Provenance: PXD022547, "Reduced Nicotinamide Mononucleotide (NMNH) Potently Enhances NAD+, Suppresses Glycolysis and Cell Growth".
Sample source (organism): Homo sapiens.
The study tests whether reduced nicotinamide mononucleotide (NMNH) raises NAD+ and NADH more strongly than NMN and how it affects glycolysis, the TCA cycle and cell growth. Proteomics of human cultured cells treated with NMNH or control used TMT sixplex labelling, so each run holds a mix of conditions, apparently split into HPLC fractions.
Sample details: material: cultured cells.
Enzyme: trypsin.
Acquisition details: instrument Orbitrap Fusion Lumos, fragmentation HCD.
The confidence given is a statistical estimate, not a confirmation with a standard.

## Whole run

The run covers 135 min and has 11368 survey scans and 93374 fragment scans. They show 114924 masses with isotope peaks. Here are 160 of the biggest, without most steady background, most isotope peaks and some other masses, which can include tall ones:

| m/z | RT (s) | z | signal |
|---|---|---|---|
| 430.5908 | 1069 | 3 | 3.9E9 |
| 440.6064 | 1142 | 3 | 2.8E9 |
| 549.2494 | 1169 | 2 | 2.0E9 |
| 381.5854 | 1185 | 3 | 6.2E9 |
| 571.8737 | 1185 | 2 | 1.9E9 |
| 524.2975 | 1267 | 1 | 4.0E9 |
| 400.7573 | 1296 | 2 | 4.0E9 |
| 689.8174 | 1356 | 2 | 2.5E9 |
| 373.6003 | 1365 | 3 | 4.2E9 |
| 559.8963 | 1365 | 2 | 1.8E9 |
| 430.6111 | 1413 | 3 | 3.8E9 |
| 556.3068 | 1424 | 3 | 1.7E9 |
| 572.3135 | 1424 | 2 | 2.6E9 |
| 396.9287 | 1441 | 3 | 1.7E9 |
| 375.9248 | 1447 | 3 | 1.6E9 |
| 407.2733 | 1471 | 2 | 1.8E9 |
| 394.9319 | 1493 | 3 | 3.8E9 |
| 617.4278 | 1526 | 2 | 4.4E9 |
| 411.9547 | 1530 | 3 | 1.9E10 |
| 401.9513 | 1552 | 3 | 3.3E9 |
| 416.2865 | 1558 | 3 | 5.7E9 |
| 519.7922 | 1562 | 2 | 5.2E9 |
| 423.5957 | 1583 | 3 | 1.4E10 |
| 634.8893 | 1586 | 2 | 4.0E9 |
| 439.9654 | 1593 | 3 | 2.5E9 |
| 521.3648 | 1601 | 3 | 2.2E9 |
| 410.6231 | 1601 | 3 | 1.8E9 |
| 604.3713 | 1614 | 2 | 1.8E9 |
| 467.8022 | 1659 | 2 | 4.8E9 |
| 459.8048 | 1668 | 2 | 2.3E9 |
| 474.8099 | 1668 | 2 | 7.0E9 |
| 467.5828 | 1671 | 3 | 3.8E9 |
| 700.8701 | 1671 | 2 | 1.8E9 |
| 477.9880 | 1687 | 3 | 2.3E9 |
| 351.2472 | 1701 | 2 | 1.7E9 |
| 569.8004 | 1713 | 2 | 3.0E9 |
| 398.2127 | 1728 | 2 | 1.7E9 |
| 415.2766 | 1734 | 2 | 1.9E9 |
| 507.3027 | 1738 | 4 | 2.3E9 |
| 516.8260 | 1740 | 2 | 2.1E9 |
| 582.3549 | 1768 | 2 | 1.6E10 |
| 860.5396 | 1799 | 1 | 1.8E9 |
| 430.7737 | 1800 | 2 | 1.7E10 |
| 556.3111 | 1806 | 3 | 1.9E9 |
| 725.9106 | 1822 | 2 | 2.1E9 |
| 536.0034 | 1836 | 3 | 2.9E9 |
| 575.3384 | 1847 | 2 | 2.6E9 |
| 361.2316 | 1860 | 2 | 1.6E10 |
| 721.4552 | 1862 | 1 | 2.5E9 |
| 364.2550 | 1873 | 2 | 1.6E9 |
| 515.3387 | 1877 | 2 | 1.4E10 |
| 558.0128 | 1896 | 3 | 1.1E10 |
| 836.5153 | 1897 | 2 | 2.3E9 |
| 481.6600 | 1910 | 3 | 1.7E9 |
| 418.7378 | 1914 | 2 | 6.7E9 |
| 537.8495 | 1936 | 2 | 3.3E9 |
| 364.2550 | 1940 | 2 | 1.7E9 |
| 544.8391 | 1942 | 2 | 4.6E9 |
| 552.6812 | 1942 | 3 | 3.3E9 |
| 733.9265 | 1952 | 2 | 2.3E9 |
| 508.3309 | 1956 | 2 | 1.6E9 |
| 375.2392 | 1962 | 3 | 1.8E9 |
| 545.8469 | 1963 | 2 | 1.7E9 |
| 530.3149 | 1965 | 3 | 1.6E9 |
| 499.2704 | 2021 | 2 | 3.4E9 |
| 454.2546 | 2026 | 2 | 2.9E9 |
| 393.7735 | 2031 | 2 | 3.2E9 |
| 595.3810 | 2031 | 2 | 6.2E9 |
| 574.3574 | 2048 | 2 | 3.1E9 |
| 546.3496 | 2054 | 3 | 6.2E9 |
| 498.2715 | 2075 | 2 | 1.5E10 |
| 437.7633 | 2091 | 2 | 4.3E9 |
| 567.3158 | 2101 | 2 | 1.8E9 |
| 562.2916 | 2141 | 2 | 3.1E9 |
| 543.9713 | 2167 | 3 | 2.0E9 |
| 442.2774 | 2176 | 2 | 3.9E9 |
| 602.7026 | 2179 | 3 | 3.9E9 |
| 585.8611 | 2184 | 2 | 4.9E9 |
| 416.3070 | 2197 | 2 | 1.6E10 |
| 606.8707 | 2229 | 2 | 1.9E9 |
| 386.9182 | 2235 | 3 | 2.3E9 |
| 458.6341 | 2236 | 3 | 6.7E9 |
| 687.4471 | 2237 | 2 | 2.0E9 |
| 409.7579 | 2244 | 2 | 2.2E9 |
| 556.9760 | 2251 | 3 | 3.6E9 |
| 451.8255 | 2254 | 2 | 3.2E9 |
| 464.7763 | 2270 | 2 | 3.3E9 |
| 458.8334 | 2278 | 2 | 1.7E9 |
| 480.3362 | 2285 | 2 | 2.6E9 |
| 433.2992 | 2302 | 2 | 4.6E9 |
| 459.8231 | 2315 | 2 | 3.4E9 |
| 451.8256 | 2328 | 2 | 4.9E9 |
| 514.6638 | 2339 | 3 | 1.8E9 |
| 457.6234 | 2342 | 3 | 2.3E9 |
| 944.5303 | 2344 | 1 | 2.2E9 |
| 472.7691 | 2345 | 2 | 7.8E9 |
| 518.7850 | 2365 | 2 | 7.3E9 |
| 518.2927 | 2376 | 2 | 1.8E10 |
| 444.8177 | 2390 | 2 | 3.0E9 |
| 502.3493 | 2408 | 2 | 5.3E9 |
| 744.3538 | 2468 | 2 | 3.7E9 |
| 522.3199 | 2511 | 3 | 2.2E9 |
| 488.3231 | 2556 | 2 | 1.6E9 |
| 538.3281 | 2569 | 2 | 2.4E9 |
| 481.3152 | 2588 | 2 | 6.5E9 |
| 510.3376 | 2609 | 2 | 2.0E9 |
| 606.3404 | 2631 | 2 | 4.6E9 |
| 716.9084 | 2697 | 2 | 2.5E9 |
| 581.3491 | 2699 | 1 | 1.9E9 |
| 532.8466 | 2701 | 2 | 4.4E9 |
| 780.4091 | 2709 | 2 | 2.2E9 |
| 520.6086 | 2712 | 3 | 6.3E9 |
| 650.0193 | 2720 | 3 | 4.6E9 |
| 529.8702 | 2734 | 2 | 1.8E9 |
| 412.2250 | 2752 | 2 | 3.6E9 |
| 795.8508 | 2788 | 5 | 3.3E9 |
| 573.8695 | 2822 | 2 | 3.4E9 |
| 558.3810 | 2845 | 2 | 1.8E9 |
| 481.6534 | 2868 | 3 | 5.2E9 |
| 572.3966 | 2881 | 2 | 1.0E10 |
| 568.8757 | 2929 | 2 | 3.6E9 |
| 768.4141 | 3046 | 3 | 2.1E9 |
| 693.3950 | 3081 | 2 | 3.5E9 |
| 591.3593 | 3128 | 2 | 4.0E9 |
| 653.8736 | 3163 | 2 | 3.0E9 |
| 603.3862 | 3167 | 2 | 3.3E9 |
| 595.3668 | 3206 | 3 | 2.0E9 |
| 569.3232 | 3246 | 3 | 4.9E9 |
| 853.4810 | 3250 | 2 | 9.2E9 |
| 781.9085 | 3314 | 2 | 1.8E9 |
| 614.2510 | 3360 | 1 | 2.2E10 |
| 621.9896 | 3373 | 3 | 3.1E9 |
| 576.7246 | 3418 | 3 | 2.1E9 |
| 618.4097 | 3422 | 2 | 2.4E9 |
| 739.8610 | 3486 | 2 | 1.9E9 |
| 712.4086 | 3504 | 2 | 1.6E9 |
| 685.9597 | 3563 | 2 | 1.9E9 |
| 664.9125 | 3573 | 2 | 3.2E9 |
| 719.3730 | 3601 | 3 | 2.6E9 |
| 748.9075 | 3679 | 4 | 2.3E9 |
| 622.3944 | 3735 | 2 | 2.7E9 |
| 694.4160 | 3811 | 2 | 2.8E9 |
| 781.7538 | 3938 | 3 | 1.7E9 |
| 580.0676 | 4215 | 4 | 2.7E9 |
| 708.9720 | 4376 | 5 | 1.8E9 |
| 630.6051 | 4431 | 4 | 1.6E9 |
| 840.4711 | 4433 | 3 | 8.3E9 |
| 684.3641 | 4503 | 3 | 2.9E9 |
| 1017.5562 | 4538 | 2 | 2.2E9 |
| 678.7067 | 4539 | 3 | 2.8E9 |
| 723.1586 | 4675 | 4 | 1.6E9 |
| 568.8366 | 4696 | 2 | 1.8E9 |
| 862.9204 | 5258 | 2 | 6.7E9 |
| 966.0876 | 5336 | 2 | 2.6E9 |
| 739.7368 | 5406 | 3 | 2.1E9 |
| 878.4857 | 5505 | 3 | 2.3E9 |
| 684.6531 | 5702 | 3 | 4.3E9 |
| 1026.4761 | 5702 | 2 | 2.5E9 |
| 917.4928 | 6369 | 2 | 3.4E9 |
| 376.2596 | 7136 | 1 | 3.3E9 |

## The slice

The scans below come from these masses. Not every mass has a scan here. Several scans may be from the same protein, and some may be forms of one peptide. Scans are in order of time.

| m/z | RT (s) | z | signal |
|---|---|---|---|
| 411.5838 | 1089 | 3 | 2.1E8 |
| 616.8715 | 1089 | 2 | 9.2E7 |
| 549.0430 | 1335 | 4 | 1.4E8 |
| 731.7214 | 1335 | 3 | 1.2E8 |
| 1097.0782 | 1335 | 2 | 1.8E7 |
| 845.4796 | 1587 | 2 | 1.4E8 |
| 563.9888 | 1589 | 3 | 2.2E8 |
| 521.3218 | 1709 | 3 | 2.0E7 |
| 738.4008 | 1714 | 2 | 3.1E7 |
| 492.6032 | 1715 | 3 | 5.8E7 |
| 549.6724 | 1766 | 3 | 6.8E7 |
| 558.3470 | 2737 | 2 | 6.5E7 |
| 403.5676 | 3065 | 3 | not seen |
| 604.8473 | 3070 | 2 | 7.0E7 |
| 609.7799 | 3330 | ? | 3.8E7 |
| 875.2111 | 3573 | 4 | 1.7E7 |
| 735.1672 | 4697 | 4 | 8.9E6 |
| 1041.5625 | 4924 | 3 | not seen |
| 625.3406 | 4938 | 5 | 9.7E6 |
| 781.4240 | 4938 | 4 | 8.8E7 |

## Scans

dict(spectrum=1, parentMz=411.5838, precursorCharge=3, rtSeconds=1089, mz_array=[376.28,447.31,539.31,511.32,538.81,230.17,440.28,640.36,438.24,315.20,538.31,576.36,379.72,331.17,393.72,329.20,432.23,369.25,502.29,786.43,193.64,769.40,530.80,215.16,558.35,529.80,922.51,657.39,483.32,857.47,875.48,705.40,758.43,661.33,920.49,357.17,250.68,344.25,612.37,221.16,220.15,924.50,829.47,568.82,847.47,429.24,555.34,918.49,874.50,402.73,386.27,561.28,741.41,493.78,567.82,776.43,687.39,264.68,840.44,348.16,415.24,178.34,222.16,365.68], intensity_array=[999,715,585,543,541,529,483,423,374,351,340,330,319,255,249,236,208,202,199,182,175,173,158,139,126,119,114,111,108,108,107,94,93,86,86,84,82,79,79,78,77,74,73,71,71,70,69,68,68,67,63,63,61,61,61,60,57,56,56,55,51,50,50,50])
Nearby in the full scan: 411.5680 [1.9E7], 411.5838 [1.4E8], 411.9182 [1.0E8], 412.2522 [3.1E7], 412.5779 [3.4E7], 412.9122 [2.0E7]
Match: (+229.16)-RAAEEAK(+229.16), confident
Source protein: Radixin (RDX, P35241)
Interpreted peaks:
y1 376.28
y2 447.31
y3 576.36
y4 705.40
y5 776.43
y6 847.47
b1 386.27
b1++ 193.64
b3++ 264.68
b4 657.39
b4++ 329.20
b5 786.43
b5++ 393.72
b6 857.47
b6++ 429.24
y3-H2O 558.35
y4-H2O 687.39
y6-H2O 829.47
b2-NH3 440.28
b2-H2O++ 220.15
b3-NH3 511.32
b4-NH3 640.36
b5-NH3 769.40
b6-NH3 840.44
a5 758.43
tag ion 230.17

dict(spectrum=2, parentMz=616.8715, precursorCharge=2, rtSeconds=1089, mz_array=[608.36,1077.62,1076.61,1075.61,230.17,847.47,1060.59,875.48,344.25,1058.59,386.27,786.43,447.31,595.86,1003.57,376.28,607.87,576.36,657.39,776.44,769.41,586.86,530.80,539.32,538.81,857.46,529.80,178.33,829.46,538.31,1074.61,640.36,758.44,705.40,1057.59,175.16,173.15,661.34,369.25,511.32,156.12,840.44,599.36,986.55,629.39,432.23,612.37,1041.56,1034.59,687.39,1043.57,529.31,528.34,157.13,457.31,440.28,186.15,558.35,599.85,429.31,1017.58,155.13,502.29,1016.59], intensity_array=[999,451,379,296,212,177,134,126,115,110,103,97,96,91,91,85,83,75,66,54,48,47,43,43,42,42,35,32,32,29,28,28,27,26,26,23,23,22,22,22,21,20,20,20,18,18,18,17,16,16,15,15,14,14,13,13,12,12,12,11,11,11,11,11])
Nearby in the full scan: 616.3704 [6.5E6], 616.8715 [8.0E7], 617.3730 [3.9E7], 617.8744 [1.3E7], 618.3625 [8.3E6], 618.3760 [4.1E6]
Same neutral mass as scan 1, in a different charge state and at about the same time. Shared peaks include scan 1's b4, b5, y1, y2, y3, y4, y5 and y6.
Match: (+229.16)-RAAEEAK(+229.16), confident
Source protein: Radixin (RDX, P35241)
Interpreted peaks:
y1 376.28
y2 447.31
y3 576.36
y4 705.40
y5 776.44
y6 847.47
b1 386.27
b2 457.31
b3 528.34
b4 657.39
b5 786.43
y3-H2O 558.35
y4-H2O 687.39
y6-H2O 829.46
b2-NH3 440.28
b3-NH3 511.32
b4-NH3 640.36
b5-NH3 769.41
b6-NH3 840.44
a2 429.31
a4 629.39
a5 758.44
parent-H2O++ 607.87
parent-NH3++ 608.36
tag ion 230.17

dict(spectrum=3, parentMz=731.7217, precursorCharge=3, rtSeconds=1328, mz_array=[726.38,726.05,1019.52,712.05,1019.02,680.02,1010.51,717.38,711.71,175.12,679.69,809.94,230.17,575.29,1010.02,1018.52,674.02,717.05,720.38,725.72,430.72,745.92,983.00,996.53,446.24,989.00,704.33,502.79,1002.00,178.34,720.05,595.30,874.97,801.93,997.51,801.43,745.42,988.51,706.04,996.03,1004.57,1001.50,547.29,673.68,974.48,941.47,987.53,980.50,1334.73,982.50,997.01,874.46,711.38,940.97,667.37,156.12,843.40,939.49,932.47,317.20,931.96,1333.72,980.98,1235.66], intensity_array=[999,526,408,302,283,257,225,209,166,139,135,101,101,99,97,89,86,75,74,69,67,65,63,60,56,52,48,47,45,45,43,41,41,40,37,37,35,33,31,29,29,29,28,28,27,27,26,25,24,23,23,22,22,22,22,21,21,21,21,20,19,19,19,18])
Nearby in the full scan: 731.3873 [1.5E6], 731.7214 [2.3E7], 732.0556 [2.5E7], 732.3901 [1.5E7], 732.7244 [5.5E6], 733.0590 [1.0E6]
Match: (+229.16)-SEEERVTETQK(+229.16)NER, confident
Source protein: Radixin (RDX, P35241)
Interpreted peaks:
y1 175.12
y6 1004.57
y6++ 502.79
y9 1333.72
y9++ 667.37
y10++ 745.42
y11++ 809.94
y12++ 874.46
b1 317.20
b2 446.24
b3 575.29
b4 704.33
b5++ 430.72
b8++ 595.30
b13++ 1010.02
y11-NH3++ 801.43
b5-NH3 843.40
b13-NH3++ 1001.50
a3 547.29
parent-H2O+++ 725.72
parent-NH3+++ 726.05
tag ion 230.17
parent-NH3+++ M+1 726.38
y11-NH3++ M+1 801.93
b13-NH3++ M+1 1002.00
b13++ M+1 1010.51
y9 M+1 1334.73

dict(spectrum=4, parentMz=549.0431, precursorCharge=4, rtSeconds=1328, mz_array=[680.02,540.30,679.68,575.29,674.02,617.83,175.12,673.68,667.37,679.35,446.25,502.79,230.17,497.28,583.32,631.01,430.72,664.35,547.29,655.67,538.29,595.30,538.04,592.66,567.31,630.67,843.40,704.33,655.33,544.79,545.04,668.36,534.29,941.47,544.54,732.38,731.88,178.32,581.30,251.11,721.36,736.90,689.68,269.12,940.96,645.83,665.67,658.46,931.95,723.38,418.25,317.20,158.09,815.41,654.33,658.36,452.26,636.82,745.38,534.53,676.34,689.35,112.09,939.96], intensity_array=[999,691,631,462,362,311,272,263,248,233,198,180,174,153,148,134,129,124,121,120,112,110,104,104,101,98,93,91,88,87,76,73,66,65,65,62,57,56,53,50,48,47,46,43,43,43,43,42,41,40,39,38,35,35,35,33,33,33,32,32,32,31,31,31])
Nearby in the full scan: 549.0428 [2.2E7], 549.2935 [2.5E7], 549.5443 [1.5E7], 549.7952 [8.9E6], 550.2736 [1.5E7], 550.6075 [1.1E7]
Same neutral mass as scan 3, at another charge and at about the same time. Recurring here: that scan's b2, b3, b4, b5++, b8++, y1, y6++ and y9++.
Match: (+229.16)-SEEERVTETQK(+229.16)NER, confident
Source protein: Radixin (RDX, P35241)
Interpreted peaks:
y1 175.12
y5++ 452.26
y6++ 502.79
y7++ 567.31
y8++ 617.83
y9++ 667.37
y10+++ 497.28
y11+++ 540.30
b1 317.20
b2 446.25
b3 575.29
b4 704.33
b5++ 430.72
b8++ 595.30
b9++ 645.83
b11+++ 592.66
b12+++ 630.67
b13+++ 673.68
y1-NH3 158.09
y10-NH3++ 736.90
b5-NH3 843.40
b9-H2O++ 636.82
a2 418.25
a3 547.29
a4 676.34
parent-H2O++++ 544.54
parent-NH3++++ 544.79
R-NH3 immonium 112.09
tag ion 230.17
parent-NH3++++ M+1 545.04
b12+++ M+1 631.01
b13+++ M+1 674.02

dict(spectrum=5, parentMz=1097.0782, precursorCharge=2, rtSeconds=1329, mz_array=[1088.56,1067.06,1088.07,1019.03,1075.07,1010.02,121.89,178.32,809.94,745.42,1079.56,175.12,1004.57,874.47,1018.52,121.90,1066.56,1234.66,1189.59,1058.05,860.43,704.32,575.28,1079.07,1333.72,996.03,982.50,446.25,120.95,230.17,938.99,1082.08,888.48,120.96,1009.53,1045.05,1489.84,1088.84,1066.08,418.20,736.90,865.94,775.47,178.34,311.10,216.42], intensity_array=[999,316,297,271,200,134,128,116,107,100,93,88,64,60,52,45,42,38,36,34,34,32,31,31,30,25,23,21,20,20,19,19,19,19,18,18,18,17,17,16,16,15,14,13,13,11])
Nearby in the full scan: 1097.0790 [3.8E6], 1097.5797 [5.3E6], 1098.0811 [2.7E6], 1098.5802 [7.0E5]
The same neutral mass as scan 3, at another charge and at about the same time. Shared peaks include scan 3's b4, b13++, y1, y6, y9, y10++, y11++ and y12++.
Match: (+229.16)-SEEERVTETQK(+229.16)NER, confident
Source protein: Radixin (RDX, P35241)
Interpreted peaks:
y1 175.12
y3 418.20
y4 775.47
y6 1004.57
y8 1234.66
y9 1333.72
y10 1489.84
y10++ 745.42
y11++ 809.94
y12++ 874.47
y13++ 938.99
b2 446.25
b3 575.28
b4 704.32
b5 860.43
b8 1189.59
b11++ 888.48
b13++ 1010.02
y10-NH3++ 736.90
y12-NH3++ 865.94
parent-H2O++ 1088.07
parent-NH3++ 1088.56
tag ion 230.17

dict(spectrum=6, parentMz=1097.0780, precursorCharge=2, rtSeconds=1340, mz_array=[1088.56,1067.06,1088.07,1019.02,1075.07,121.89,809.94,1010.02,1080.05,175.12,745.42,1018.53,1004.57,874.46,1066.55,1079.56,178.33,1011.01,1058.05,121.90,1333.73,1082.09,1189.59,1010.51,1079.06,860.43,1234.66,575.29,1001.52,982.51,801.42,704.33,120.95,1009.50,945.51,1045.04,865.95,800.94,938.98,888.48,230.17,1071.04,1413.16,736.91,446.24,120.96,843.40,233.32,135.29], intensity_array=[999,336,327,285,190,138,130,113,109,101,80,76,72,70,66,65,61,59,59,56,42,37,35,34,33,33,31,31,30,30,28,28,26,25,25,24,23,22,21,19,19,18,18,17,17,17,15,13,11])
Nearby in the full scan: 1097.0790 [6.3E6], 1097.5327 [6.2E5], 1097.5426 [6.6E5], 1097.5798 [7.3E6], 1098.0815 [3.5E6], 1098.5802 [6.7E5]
Same precursor as scan 5 and at about the same time. The peaks in common include scan 5's y1, y6, y8, y9, y10++, y11++, y12++ and y13++.
Match: (+229.16)-SEEERVTETQK(+229.16)NER, confident
Source protein: Radixin (RDX, P35241)
Interpreted peaks:
y1 175.12
y6 1004.57
y8 1234.66
y9 1333.73
y10++ 745.42
y11++ 809.94
y12++ 874.46
y13++ 938.98
b2 446.24
b3 575.29
b4 704.33
b5 860.43
b8 1189.59
b11++ 888.48
b12++ 945.51
b13++ 1010.02
y10-NH3++ 736.91
y11-H2O++ 800.94
y11-NH3++ 801.42
y12-NH3++ 865.95
b5-NH3 843.40
b13-NH3++ 1001.52
parent-H2O++ 1088.07
parent-NH3++ 1088.56
tag ion 230.17

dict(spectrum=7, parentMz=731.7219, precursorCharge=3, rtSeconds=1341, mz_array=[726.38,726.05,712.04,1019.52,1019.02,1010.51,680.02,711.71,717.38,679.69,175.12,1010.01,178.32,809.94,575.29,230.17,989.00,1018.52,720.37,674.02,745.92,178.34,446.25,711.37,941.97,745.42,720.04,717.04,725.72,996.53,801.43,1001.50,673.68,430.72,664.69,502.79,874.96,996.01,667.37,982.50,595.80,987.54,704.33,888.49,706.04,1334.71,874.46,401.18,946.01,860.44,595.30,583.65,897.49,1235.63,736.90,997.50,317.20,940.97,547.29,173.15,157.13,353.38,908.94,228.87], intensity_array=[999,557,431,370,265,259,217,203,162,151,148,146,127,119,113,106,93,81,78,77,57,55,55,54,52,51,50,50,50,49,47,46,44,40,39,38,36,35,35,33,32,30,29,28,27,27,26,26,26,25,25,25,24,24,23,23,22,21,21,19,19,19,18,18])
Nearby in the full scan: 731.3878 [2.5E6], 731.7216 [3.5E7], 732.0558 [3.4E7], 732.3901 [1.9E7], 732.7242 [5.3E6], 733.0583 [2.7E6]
The same neutral mass as scan 4, at another charge and at about the same time. The peaks in common include that scan's b2, b3, b4, b5++, b8++, y1, y6++ and y9++.
Match: (+229.16)-SEEERVTETQK(+229.16)NER, confident
Source protein: Radixin (RDX, P35241)
Interpreted peaks:
y1 175.12
y6++ 502.79
y9++ 667.37
y10++ 745.42
y11++ 809.94
y12++ 874.46
b1 317.20
b2 446.25
b3 575.29
b4 704.33
b5 860.44
b5++ 430.72
b8++ 595.30
y3-NH3 401.18
y6-NH3 987.54
y10-NH3++ 736.90
y11-NH3++ 801.43
a3 547.29
parent-H2O+++ 725.72
parent-NH3+++ 726.05
tag ion 230.17
b8++ M+1 595.80
parent-NH3+++ M+1 726.38
y10++ M+1 745.92
y12++ M+1 874.96

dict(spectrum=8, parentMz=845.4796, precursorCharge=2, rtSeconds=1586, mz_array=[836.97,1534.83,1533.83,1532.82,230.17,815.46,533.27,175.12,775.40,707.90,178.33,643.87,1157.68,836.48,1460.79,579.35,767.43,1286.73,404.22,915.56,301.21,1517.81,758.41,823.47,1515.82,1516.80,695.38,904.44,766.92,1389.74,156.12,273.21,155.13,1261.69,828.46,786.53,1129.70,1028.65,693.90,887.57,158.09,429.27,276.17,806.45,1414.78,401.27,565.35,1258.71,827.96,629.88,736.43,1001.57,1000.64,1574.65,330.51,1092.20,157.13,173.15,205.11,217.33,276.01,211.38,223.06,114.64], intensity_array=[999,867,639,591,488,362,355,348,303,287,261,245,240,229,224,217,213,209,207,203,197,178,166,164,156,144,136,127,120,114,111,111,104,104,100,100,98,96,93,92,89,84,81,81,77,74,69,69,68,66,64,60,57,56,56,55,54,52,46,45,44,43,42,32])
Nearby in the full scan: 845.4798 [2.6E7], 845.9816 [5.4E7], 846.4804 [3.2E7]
Match: (+229.16)-AQK(+229.16)ELEEQTR, confident
Source protein: Radixin (RDX, P35241)
Interpreted peaks:
y1 175.12
y2 276.17
y3 404.22
y4 533.27
y6 775.40
y7 904.44
y8 1261.69
y9 1389.74
y9++ 695.38
b1 301.21
b2 429.27
b3 786.53
b4 915.56
b5 1028.65
b6 1157.68
b6++ 579.35
b7 1286.73
b7++ 643.87
b8 1414.78
b8++ 707.90
b9 1515.82
b9++ 758.41
y1-NH3 158.09
a1 273.21
a2 401.27
a4 887.57
a6 1129.70
parent-H2O++ 836.48
parent-NH3++ 836.97
tag ion 230.17

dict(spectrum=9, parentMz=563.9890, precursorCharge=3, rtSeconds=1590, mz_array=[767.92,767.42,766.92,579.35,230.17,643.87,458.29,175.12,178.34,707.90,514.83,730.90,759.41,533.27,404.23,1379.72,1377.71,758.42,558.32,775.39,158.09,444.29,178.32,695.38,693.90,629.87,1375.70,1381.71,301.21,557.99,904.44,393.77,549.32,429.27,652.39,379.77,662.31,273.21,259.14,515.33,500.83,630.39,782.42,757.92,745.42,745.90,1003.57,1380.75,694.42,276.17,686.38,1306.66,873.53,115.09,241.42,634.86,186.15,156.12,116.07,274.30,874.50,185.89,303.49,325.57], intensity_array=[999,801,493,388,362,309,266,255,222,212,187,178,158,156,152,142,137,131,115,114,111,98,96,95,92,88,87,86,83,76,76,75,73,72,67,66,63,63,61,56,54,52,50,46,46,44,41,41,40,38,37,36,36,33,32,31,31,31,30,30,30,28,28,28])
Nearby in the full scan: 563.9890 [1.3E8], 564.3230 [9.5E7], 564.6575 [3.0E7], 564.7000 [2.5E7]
Same neutral mass as scan 8, in a different charge state and at about the same time. Shared peaks include scan 8's b8++, y1, y2, y3, y4, y6, y7 and y9++.
Match: (+229.16)-AQK(+229.16)ELEEQTR, confident
Source protein: Radixin (RDX, P35241)
Interpreted peaks:
y1 175.12
y2 276.17
y3 404.23
y4 533.27
y5 662.31
y6 775.39
y7 904.44
y9++ 695.38
b1 301.21
b2 429.27
b3++ 393.77
b4++ 458.29
b5++ 514.83
b6++ 579.35
b7++ 643.87
b8++ 707.90
y1-NH3 158.09
y2-NH3 259.14
b7-H2O++ 634.86
a1 273.21
parent-H2O+++ 557.99
parent-NH3+++ 558.32
tag ion 230.17

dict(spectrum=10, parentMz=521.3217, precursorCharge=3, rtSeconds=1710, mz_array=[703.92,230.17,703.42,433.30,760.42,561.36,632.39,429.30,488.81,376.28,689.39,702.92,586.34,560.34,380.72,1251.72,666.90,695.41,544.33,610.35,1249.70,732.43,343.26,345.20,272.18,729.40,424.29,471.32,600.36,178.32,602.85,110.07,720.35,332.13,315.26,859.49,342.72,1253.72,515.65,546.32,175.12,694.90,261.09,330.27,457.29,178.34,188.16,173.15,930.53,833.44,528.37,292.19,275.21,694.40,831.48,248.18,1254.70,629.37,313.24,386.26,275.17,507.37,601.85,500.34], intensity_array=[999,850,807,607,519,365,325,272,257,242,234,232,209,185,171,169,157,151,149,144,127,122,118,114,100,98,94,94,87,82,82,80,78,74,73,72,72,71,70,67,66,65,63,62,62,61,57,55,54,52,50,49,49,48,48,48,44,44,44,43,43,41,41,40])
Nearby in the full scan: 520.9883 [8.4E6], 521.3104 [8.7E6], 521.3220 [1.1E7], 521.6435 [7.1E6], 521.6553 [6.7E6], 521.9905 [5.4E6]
Match: (+229.16)-LQDENK(+229.16)K(+229.16), probable
Source protein: Thyroid receptor-interacting protein 11 (TRIP11, Q15643)
Interpreted peaks:
y1 376.28
y3++ 424.29
y4++ 488.81
y5++ 546.32
y6++ 610.35
b1 343.26
b2 471.32
b3 586.34
y6-NH3++ 601.85
a1 315.26
parent-NH3+++ 515.65
tag ion 230.17

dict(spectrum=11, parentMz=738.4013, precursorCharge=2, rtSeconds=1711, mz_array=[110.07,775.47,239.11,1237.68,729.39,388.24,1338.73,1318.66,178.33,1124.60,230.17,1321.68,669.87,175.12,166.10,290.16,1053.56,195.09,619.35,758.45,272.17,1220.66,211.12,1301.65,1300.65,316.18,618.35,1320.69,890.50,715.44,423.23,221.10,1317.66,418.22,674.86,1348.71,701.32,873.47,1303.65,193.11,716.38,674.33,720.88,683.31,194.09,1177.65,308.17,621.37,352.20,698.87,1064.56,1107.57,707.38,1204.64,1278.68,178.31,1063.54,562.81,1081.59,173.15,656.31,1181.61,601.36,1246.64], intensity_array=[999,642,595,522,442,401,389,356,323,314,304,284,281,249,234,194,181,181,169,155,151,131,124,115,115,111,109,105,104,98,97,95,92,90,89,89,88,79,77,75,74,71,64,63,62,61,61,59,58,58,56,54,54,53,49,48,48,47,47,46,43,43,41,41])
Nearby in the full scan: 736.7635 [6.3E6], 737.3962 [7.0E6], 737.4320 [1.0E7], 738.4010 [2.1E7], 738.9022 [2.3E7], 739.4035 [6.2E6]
Match: HTLAYDK(+229.16)GWR, confident
Source protein: Pre-mRNA-processing-splicing factor 8 (PRPF8, Q6P2Q9)
Interpreted peaks:
y1 175.12
y3 418.22
y4 775.47
y5 890.50
y6 1053.56
y7 1124.60
y7++ 562.81
y8 1237.68
y8++ 619.35
y9 1338.73
y9++ 669.87
b2 239.11
b3 352.20
b4 423.23
b6 701.32
y4-NH3 758.45
y5-NH3 873.47
y7-NH3 1107.57
y8-NH3 1220.66
b2-H2O 221.10
b6-H2O 683.31
a2 211.12
parent-H2O++ 729.39
K(+229.16)GW internal 601.36
AYDK(+229.16) internal 707.38
H immonium 110.07
tag ion 230.17

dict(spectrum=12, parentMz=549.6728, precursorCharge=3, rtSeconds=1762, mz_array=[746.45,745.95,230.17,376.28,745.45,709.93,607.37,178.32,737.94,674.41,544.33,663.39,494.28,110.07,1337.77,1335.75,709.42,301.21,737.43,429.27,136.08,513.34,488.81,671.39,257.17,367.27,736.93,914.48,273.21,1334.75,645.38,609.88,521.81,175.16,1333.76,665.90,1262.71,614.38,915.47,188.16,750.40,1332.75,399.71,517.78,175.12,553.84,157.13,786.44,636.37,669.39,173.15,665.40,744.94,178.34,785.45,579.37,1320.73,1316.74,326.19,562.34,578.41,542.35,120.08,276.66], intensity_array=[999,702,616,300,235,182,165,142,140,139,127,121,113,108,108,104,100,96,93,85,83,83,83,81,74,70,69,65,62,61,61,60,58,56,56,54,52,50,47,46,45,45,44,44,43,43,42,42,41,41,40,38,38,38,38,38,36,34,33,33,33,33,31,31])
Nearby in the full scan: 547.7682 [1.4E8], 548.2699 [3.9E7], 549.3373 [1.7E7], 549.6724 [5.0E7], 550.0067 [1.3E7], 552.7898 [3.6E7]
Match: (+229.16)-AQLENEK(+229.16)K(+229.16), confident
Source protein: Radixin (RDX, P35241)
Interpreted peaks:
y1 376.28
y2++ 367.27
y4++ 488.81
y6++ 609.88
b1 301.21
b2 429.27
b3 542.35
b4 671.39
b6 914.48
b7++ 636.37
y5-H2O++ 544.33
y7-NH3++ 665.40
a1 273.21
tag ion 230.17
y7-NH3++ M+1 665.90

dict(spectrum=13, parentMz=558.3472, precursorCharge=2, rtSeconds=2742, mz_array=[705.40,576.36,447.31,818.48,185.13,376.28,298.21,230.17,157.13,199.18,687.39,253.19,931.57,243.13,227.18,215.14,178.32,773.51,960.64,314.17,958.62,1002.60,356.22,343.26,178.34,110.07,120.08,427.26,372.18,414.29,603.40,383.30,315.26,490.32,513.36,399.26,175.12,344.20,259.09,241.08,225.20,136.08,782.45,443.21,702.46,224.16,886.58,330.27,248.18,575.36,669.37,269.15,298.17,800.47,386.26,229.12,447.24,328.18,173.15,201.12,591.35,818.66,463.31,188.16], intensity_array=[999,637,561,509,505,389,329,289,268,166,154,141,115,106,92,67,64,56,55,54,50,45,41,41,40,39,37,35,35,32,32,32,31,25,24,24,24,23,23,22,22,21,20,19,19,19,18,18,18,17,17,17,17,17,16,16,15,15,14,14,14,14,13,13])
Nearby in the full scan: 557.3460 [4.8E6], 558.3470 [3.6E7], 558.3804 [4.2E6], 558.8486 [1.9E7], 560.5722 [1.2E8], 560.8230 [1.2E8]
Match: IALLEEAK(+229.16), confident
Source protein: Radixin (RDX, P35241) (or a close relative)
Interpreted peaks:
y1 376.28
y2 447.31
y3 576.36
y4 705.40
y5 818.48
y6 931.57
y7 1002.60
b2 185.13
b3 298.21
y4-H2O 687.39
y4-H2O++ 344.20
y5-H2O 800.47
a2 157.13
LL-CO internal 199.18
LE-CO internal 215.14
LL internal 227.18
EE-H2O internal 241.08
LE internal 243.13
EE internal 259.09
LLE internal 356.22
LEE internal 372.18
ALLE internal 427.26
LEEA internal 443.21
tag ion 230.17

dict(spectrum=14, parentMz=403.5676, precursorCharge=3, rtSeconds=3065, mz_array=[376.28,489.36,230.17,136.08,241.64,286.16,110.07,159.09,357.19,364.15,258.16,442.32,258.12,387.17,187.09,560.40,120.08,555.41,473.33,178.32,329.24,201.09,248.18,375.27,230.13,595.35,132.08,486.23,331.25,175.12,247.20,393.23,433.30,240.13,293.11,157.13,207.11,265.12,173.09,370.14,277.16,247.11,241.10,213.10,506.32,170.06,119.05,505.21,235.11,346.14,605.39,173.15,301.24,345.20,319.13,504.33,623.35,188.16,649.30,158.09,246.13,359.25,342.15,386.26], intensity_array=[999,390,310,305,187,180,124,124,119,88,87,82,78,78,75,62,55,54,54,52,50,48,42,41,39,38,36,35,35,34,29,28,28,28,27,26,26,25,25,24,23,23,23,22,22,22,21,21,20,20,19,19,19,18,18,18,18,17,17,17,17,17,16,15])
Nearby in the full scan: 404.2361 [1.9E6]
Match: VWAEYALK(+229.16), confident
Source protein: Pre-mRNA-processing-splicing factor 8 (PRPF8, Q6P2Q9)
Interpreted peaks:
y1 376.28
y2 489.36
y3 560.40
b2 286.16
b3 357.19
b4 486.23
b5 649.30
y1-NH3 359.25
a2 258.16
AE-CO internal 173.09
AE internal 201.09
YA-CO internal 207.11
WA-CO internal 230.13
YA internal 235.11
WA internal 258.12
EY-CO internal 265.12
EY internal 293.11
AEY-H2O internal 346.14
AEY internal 364.15
WAE internal 387.17
Y immonium 136.08
W immonium 159.09
tag ion 230.17

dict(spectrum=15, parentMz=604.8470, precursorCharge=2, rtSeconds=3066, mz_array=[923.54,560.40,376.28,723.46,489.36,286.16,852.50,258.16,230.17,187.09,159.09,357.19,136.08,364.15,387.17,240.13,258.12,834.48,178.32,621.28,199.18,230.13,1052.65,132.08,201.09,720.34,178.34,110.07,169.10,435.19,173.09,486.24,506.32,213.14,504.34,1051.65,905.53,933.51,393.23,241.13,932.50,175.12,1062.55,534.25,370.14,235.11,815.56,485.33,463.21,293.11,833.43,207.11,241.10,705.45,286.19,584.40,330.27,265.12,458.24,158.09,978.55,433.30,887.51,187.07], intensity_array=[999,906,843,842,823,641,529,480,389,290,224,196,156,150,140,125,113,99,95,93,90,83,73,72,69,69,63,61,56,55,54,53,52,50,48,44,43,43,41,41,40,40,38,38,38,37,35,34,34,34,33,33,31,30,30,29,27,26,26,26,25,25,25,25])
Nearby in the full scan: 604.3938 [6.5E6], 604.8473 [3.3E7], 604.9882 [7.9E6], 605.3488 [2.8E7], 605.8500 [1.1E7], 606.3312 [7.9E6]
The same neutral mass as scan 14, at another charge and at about the same time. Shared peaks include that scan's b2, b3, b4, y1, y2 and y3.
Match: VWAEYALK(+229.16), confident
Source protein: Pre-mRNA-processing-splicing factor 8 (PRPF8, Q6P2Q9)
Interpreted peaks:
y1 376.28
y2 489.36
y3 560.40
y4 723.46
y5 852.50
y6 923.54
b2 286.16
b3 357.19
b4 486.24
y4-H2O 705.45
y5-H2O 834.48
y6-H2O 905.53
a2 258.16
a4 458.24
AE-CO internal 173.09
AE internal 201.09
YA-CO internal 207.11
WA-CO internal 230.13
YA internal 235.11
WA internal 258.12
EY-CO internal 265.12
EY internal 293.11
AEY internal 364.15
WAE internal 387.17
AEYA internal 435.19
Y immonium 136.08
W immonium 159.09
tag ion 230.17

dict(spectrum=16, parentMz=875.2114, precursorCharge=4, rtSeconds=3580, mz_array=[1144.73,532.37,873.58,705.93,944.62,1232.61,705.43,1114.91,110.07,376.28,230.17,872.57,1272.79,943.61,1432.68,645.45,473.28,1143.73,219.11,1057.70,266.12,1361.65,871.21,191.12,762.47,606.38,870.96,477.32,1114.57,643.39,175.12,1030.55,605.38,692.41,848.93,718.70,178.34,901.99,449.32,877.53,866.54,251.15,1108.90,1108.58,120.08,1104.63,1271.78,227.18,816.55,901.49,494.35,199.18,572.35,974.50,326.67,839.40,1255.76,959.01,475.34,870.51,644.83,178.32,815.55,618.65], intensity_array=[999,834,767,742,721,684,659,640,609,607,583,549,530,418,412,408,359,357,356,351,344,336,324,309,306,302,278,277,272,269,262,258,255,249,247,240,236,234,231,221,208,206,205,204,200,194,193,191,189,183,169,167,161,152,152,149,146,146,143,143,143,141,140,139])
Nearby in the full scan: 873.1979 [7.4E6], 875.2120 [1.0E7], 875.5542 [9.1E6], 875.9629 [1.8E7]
Match: (+229.16)-TSYEEFTHK(+229.16)DGVWNLQNEVTK(+229.16)ER, probable
Source protein: Pre-mRNA-processing-splicing factor 8 (PRPF8, Q6P2Q9)
Interpreted peaks:
y1 175.12
y4 762.47
y7 1104.63
y13++ 901.49
y14++ 959.01
b5 839.40
b10++ 848.93
b22+++ 1108.58
parent-NH3++++ 870.96
H immonium 110.07
F immonium 120.08
tag ion 230.17
parent-NH3++++ M+1 871.21
y13++ M+1 901.99

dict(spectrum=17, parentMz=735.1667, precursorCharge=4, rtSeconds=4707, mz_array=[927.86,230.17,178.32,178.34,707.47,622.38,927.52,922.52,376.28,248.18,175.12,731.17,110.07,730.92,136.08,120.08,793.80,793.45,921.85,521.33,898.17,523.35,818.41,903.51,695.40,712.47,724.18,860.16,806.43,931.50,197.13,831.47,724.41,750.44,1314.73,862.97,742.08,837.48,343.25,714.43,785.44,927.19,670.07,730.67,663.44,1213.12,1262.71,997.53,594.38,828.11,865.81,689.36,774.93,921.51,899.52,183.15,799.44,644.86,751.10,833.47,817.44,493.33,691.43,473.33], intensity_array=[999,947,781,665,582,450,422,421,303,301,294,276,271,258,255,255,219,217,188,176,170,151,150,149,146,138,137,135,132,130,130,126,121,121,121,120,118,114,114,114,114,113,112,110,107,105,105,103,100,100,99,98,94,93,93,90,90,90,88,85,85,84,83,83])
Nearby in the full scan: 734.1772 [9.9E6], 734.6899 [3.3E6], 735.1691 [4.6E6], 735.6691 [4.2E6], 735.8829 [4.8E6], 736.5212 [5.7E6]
Match: (+229.16)-LLEEANK(+229.16)YEK(+229.16)TIEELSNAR, possible
Source protein: Thyroid receptor-interacting protein 11 (TRIP11, Q15643), if the peptide is right
Interpreted peaks:
y1 175.12
y6 689.36
y7 818.41
y10++ 695.40
y15+++ 742.08
y17+++ 828.11
y18+++ 865.81
b1 343.25
b4 714.43
b6 899.52
b9++ 774.93
b13+++ 750.44
b14+++ 793.45
b16+++ 860.16
b17+++ 898.17
b18+++ 921.85
parent-H2O++++ 730.67
parent-NH3++++ 730.92
Y immonium 136.08
tag ion 230.17
parent-NH3++++ M+1 731.17

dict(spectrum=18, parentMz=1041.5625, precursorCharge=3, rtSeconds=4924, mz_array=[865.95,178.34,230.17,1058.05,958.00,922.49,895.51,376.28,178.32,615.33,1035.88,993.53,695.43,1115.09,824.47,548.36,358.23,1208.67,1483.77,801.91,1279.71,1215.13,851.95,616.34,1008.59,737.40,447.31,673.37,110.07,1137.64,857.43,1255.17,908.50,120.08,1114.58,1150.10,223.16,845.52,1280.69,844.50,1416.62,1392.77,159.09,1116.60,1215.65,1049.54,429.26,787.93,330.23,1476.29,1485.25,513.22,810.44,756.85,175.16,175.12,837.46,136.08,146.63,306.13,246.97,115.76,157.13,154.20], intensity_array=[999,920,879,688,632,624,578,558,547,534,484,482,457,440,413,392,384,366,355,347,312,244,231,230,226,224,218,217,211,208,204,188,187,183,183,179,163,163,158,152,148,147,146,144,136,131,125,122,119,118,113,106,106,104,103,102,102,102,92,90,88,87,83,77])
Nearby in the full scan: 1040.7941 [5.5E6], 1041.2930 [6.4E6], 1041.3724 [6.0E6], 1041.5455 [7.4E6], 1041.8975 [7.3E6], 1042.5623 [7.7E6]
Match: (+229.16)-QAADQMK(+229.16)NQEQLAAELAEFTAK(+229.16), confident
Source protein: Radixin (RDX, P35241)
Interpreted peaks:
y1 376.28
y2 447.31
y3 548.36
y4 695.43
y5 824.47
y6 895.51
y7 1008.59
y8 1137.64
y9 1208.67
y10 1279.71
b1 358.23
b2 429.26
b4 615.33
b7++ 616.34
b8++ 673.37
b9++ 737.40
b10++ 801.91
b11++ 865.95
b12++ 922.49
b13++ 958.00
b14++ 993.53
b15++ 1058.05
b16++ 1114.58
b17++ 1150.10
y16-NH3++ 1116.60
b11-NH3++ 857.43
b15-NH3++ 1049.54
a1 330.23
parent-NH3+++ 1035.88
F immonium 120.08
tag ion 230.17
b16++ M+1 1115.09

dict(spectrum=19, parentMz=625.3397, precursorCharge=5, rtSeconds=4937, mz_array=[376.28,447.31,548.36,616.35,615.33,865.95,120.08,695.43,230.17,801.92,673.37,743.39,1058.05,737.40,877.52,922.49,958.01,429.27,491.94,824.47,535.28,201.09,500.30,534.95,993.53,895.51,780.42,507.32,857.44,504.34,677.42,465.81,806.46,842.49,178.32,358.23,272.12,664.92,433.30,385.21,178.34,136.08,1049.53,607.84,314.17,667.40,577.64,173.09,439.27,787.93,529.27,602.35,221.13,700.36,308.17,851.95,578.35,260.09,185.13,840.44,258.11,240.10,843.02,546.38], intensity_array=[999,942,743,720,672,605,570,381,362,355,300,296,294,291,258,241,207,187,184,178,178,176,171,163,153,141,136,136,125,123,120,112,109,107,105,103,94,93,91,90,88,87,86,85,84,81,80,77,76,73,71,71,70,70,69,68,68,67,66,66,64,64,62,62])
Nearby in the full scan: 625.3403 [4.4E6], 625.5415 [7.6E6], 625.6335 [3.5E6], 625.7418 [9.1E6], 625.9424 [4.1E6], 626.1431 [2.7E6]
Same neutral mass as scan 18, in a different charge state and at about the same time. Shared peaks include that scan's b14++, b15++, y1, y2, y3, y4, y5 and y6.
Match: (+229.16)-QAADQMK(+229.16)NQEQLAAELAEFTAK(+229.16), confident
Source protein: Radixin (RDX, P35241)
Interpreted peaks:
y1 376.28
y2 447.31
y3 548.36
y4 695.43
y5 824.47
y6 895.51
b1 358.23
b2 429.27
b3 500.30
b4 615.33
b5 743.39
b7++ 616.35
b8++ 673.37
b9++ 737.40
b10++ 801.92
b11++ 865.95
b12++ 922.49
b13++ 958.01
b14++ 993.53
b15++ 1058.05
y4-H2O 677.42
y5-H2O 806.46
b7-NH3++ 607.84
b11-NH3++ 857.44
b15-NH3++ 1049.53
TA internal 173.09
LA internal 185.13
AE internal 201.09
QE-H2O internal 240.10
QE internal 258.11
AAE internal 272.12
AEL internal 314.17
LAAE internal 385.21
F immonium 120.08
tag ion 230.17

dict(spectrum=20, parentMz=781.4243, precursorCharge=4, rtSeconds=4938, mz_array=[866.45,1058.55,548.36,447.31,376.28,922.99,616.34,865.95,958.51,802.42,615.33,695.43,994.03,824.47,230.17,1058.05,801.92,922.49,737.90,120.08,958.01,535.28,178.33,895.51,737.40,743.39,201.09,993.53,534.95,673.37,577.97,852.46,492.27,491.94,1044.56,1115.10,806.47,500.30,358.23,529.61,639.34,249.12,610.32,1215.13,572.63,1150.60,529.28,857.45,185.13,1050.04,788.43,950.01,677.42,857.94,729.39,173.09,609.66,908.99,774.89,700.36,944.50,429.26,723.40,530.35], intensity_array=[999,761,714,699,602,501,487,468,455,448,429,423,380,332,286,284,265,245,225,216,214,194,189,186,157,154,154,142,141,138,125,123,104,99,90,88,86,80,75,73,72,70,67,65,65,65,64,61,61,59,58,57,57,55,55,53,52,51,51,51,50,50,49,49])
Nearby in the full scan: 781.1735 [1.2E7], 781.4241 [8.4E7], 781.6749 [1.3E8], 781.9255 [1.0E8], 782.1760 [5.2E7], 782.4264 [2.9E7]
The same neutral mass as scan 18, in a different charge state and at about the same time. The peaks in common include that scan's b14++, b15++, y1, y2, y3, y4, y5 and y6.
Match: (+229.16)-QAADQMK(+229.16)NQEQLAAELAEFTAK(+229.16), confident
Source protein: Radixin (RDX, P35241)
Interpreted peaks:
y1 376.28
y2 447.31
y3 548.36
y4 695.43
y5 824.47
y6 895.51
b1 358.23
b3 500.30
b4 615.33
b5 743.39
b7++ 616.34
b8++ 673.37
b9++ 737.40
b10++ 801.92
b11++ 865.95
b12++ 922.49
b13++ 958.01
b14++ 993.53
b15++ 1058.05
y3-H2O 530.35
y4-H2O 677.42
y5-H2O 806.47
TA internal 173.09
LA internal 185.13
AE internal 201.09
FT internal 249.12
F immonium 120.08
tag ion 230.17
b9++ M+1 737.90
b10++ M+1 802.42
b12++ M+1 922.99
b13++ M+1 958.51

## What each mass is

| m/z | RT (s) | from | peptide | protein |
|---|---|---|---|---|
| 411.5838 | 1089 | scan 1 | (+229.16)-RAAEEAK(+229.16) | RDX |
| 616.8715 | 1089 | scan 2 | (+229.16)-RAAEEAK(+229.16) | RDX |
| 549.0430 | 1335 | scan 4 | (+229.16)-SEEERVTETQK(+229.16)NER | RDX |
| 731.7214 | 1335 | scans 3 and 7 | (+229.16)-SEEERVTETQK(+229.16)NER | RDX |
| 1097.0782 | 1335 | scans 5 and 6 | (+229.16)-SEEERVTETQK(+229.16)NER | RDX |
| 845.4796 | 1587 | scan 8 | (+229.16)-AQK(+229.16)ELEEQTR | RDX |
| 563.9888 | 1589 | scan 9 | (+229.16)-AQK(+229.16)ELEEQTR | RDX |
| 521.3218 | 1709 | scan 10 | (+229.16)-LQDENK(+229.16)K(+229.16) | TRIP11 |
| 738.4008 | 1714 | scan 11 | HTLAYDK(+229.16)GWR | PRPF8 |
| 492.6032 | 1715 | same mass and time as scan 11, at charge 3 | HTLAYDK(+229.16)GWR | PRPF8 |
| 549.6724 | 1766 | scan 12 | (+229.16)-AQLENEK(+229.16)K(+229.16) | RDX |
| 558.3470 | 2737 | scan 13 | IALLEEAK(+229.16) | RDX (or a close relative) |
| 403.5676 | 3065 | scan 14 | VWAEYALK(+229.16) | PRPF8 |
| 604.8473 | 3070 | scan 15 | VWAEYALK(+229.16) | PRPF8 |
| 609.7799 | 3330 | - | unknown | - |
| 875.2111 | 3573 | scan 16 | (+229.16)-TSYEEFTHK(+229.16)DGVWNLQNEVTK(+229.16)ER | PRPF8 |
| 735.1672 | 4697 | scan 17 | (+229.16)-LLEEANK(+229.16)YEK(+229.16)TIEELSNAR (uncertain) | TRIP11, if the peptide is right |
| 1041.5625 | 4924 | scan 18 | (+229.16)-QAADQMK(+229.16)NQEQLAAELAEFTAK(+229.16) | RDX |
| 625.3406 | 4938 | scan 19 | (+229.16)-QAADQMK(+229.16)NQEQLAAELAEFTAK(+229.16) | RDX |
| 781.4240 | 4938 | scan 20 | (+229.16)-QAADQMK(+229.16)NQEQLAAELAEFTAK(+229.16) | RDX |

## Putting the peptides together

- Scans 1, 2, 3, 4, 5, 6, 7, 8, 9, 12, 13, 18, 19 and 20: 6 peptides of Radixin (RDX, P35241). These scans cover residues 321-328, 361-370, 394-400, 406-435 and 510-523 of its 583 residues. 1 of the peptides could also come from a close relative.
- Scans 11, 14, 15 and 16: 3 peptides of Pre-mRNA-processing-splicing factor 8 (PRPF8, Q6P2Q9). These scans cover residues 1202-1224, 1385-1392 and 1428-1437 of its 2335 residues.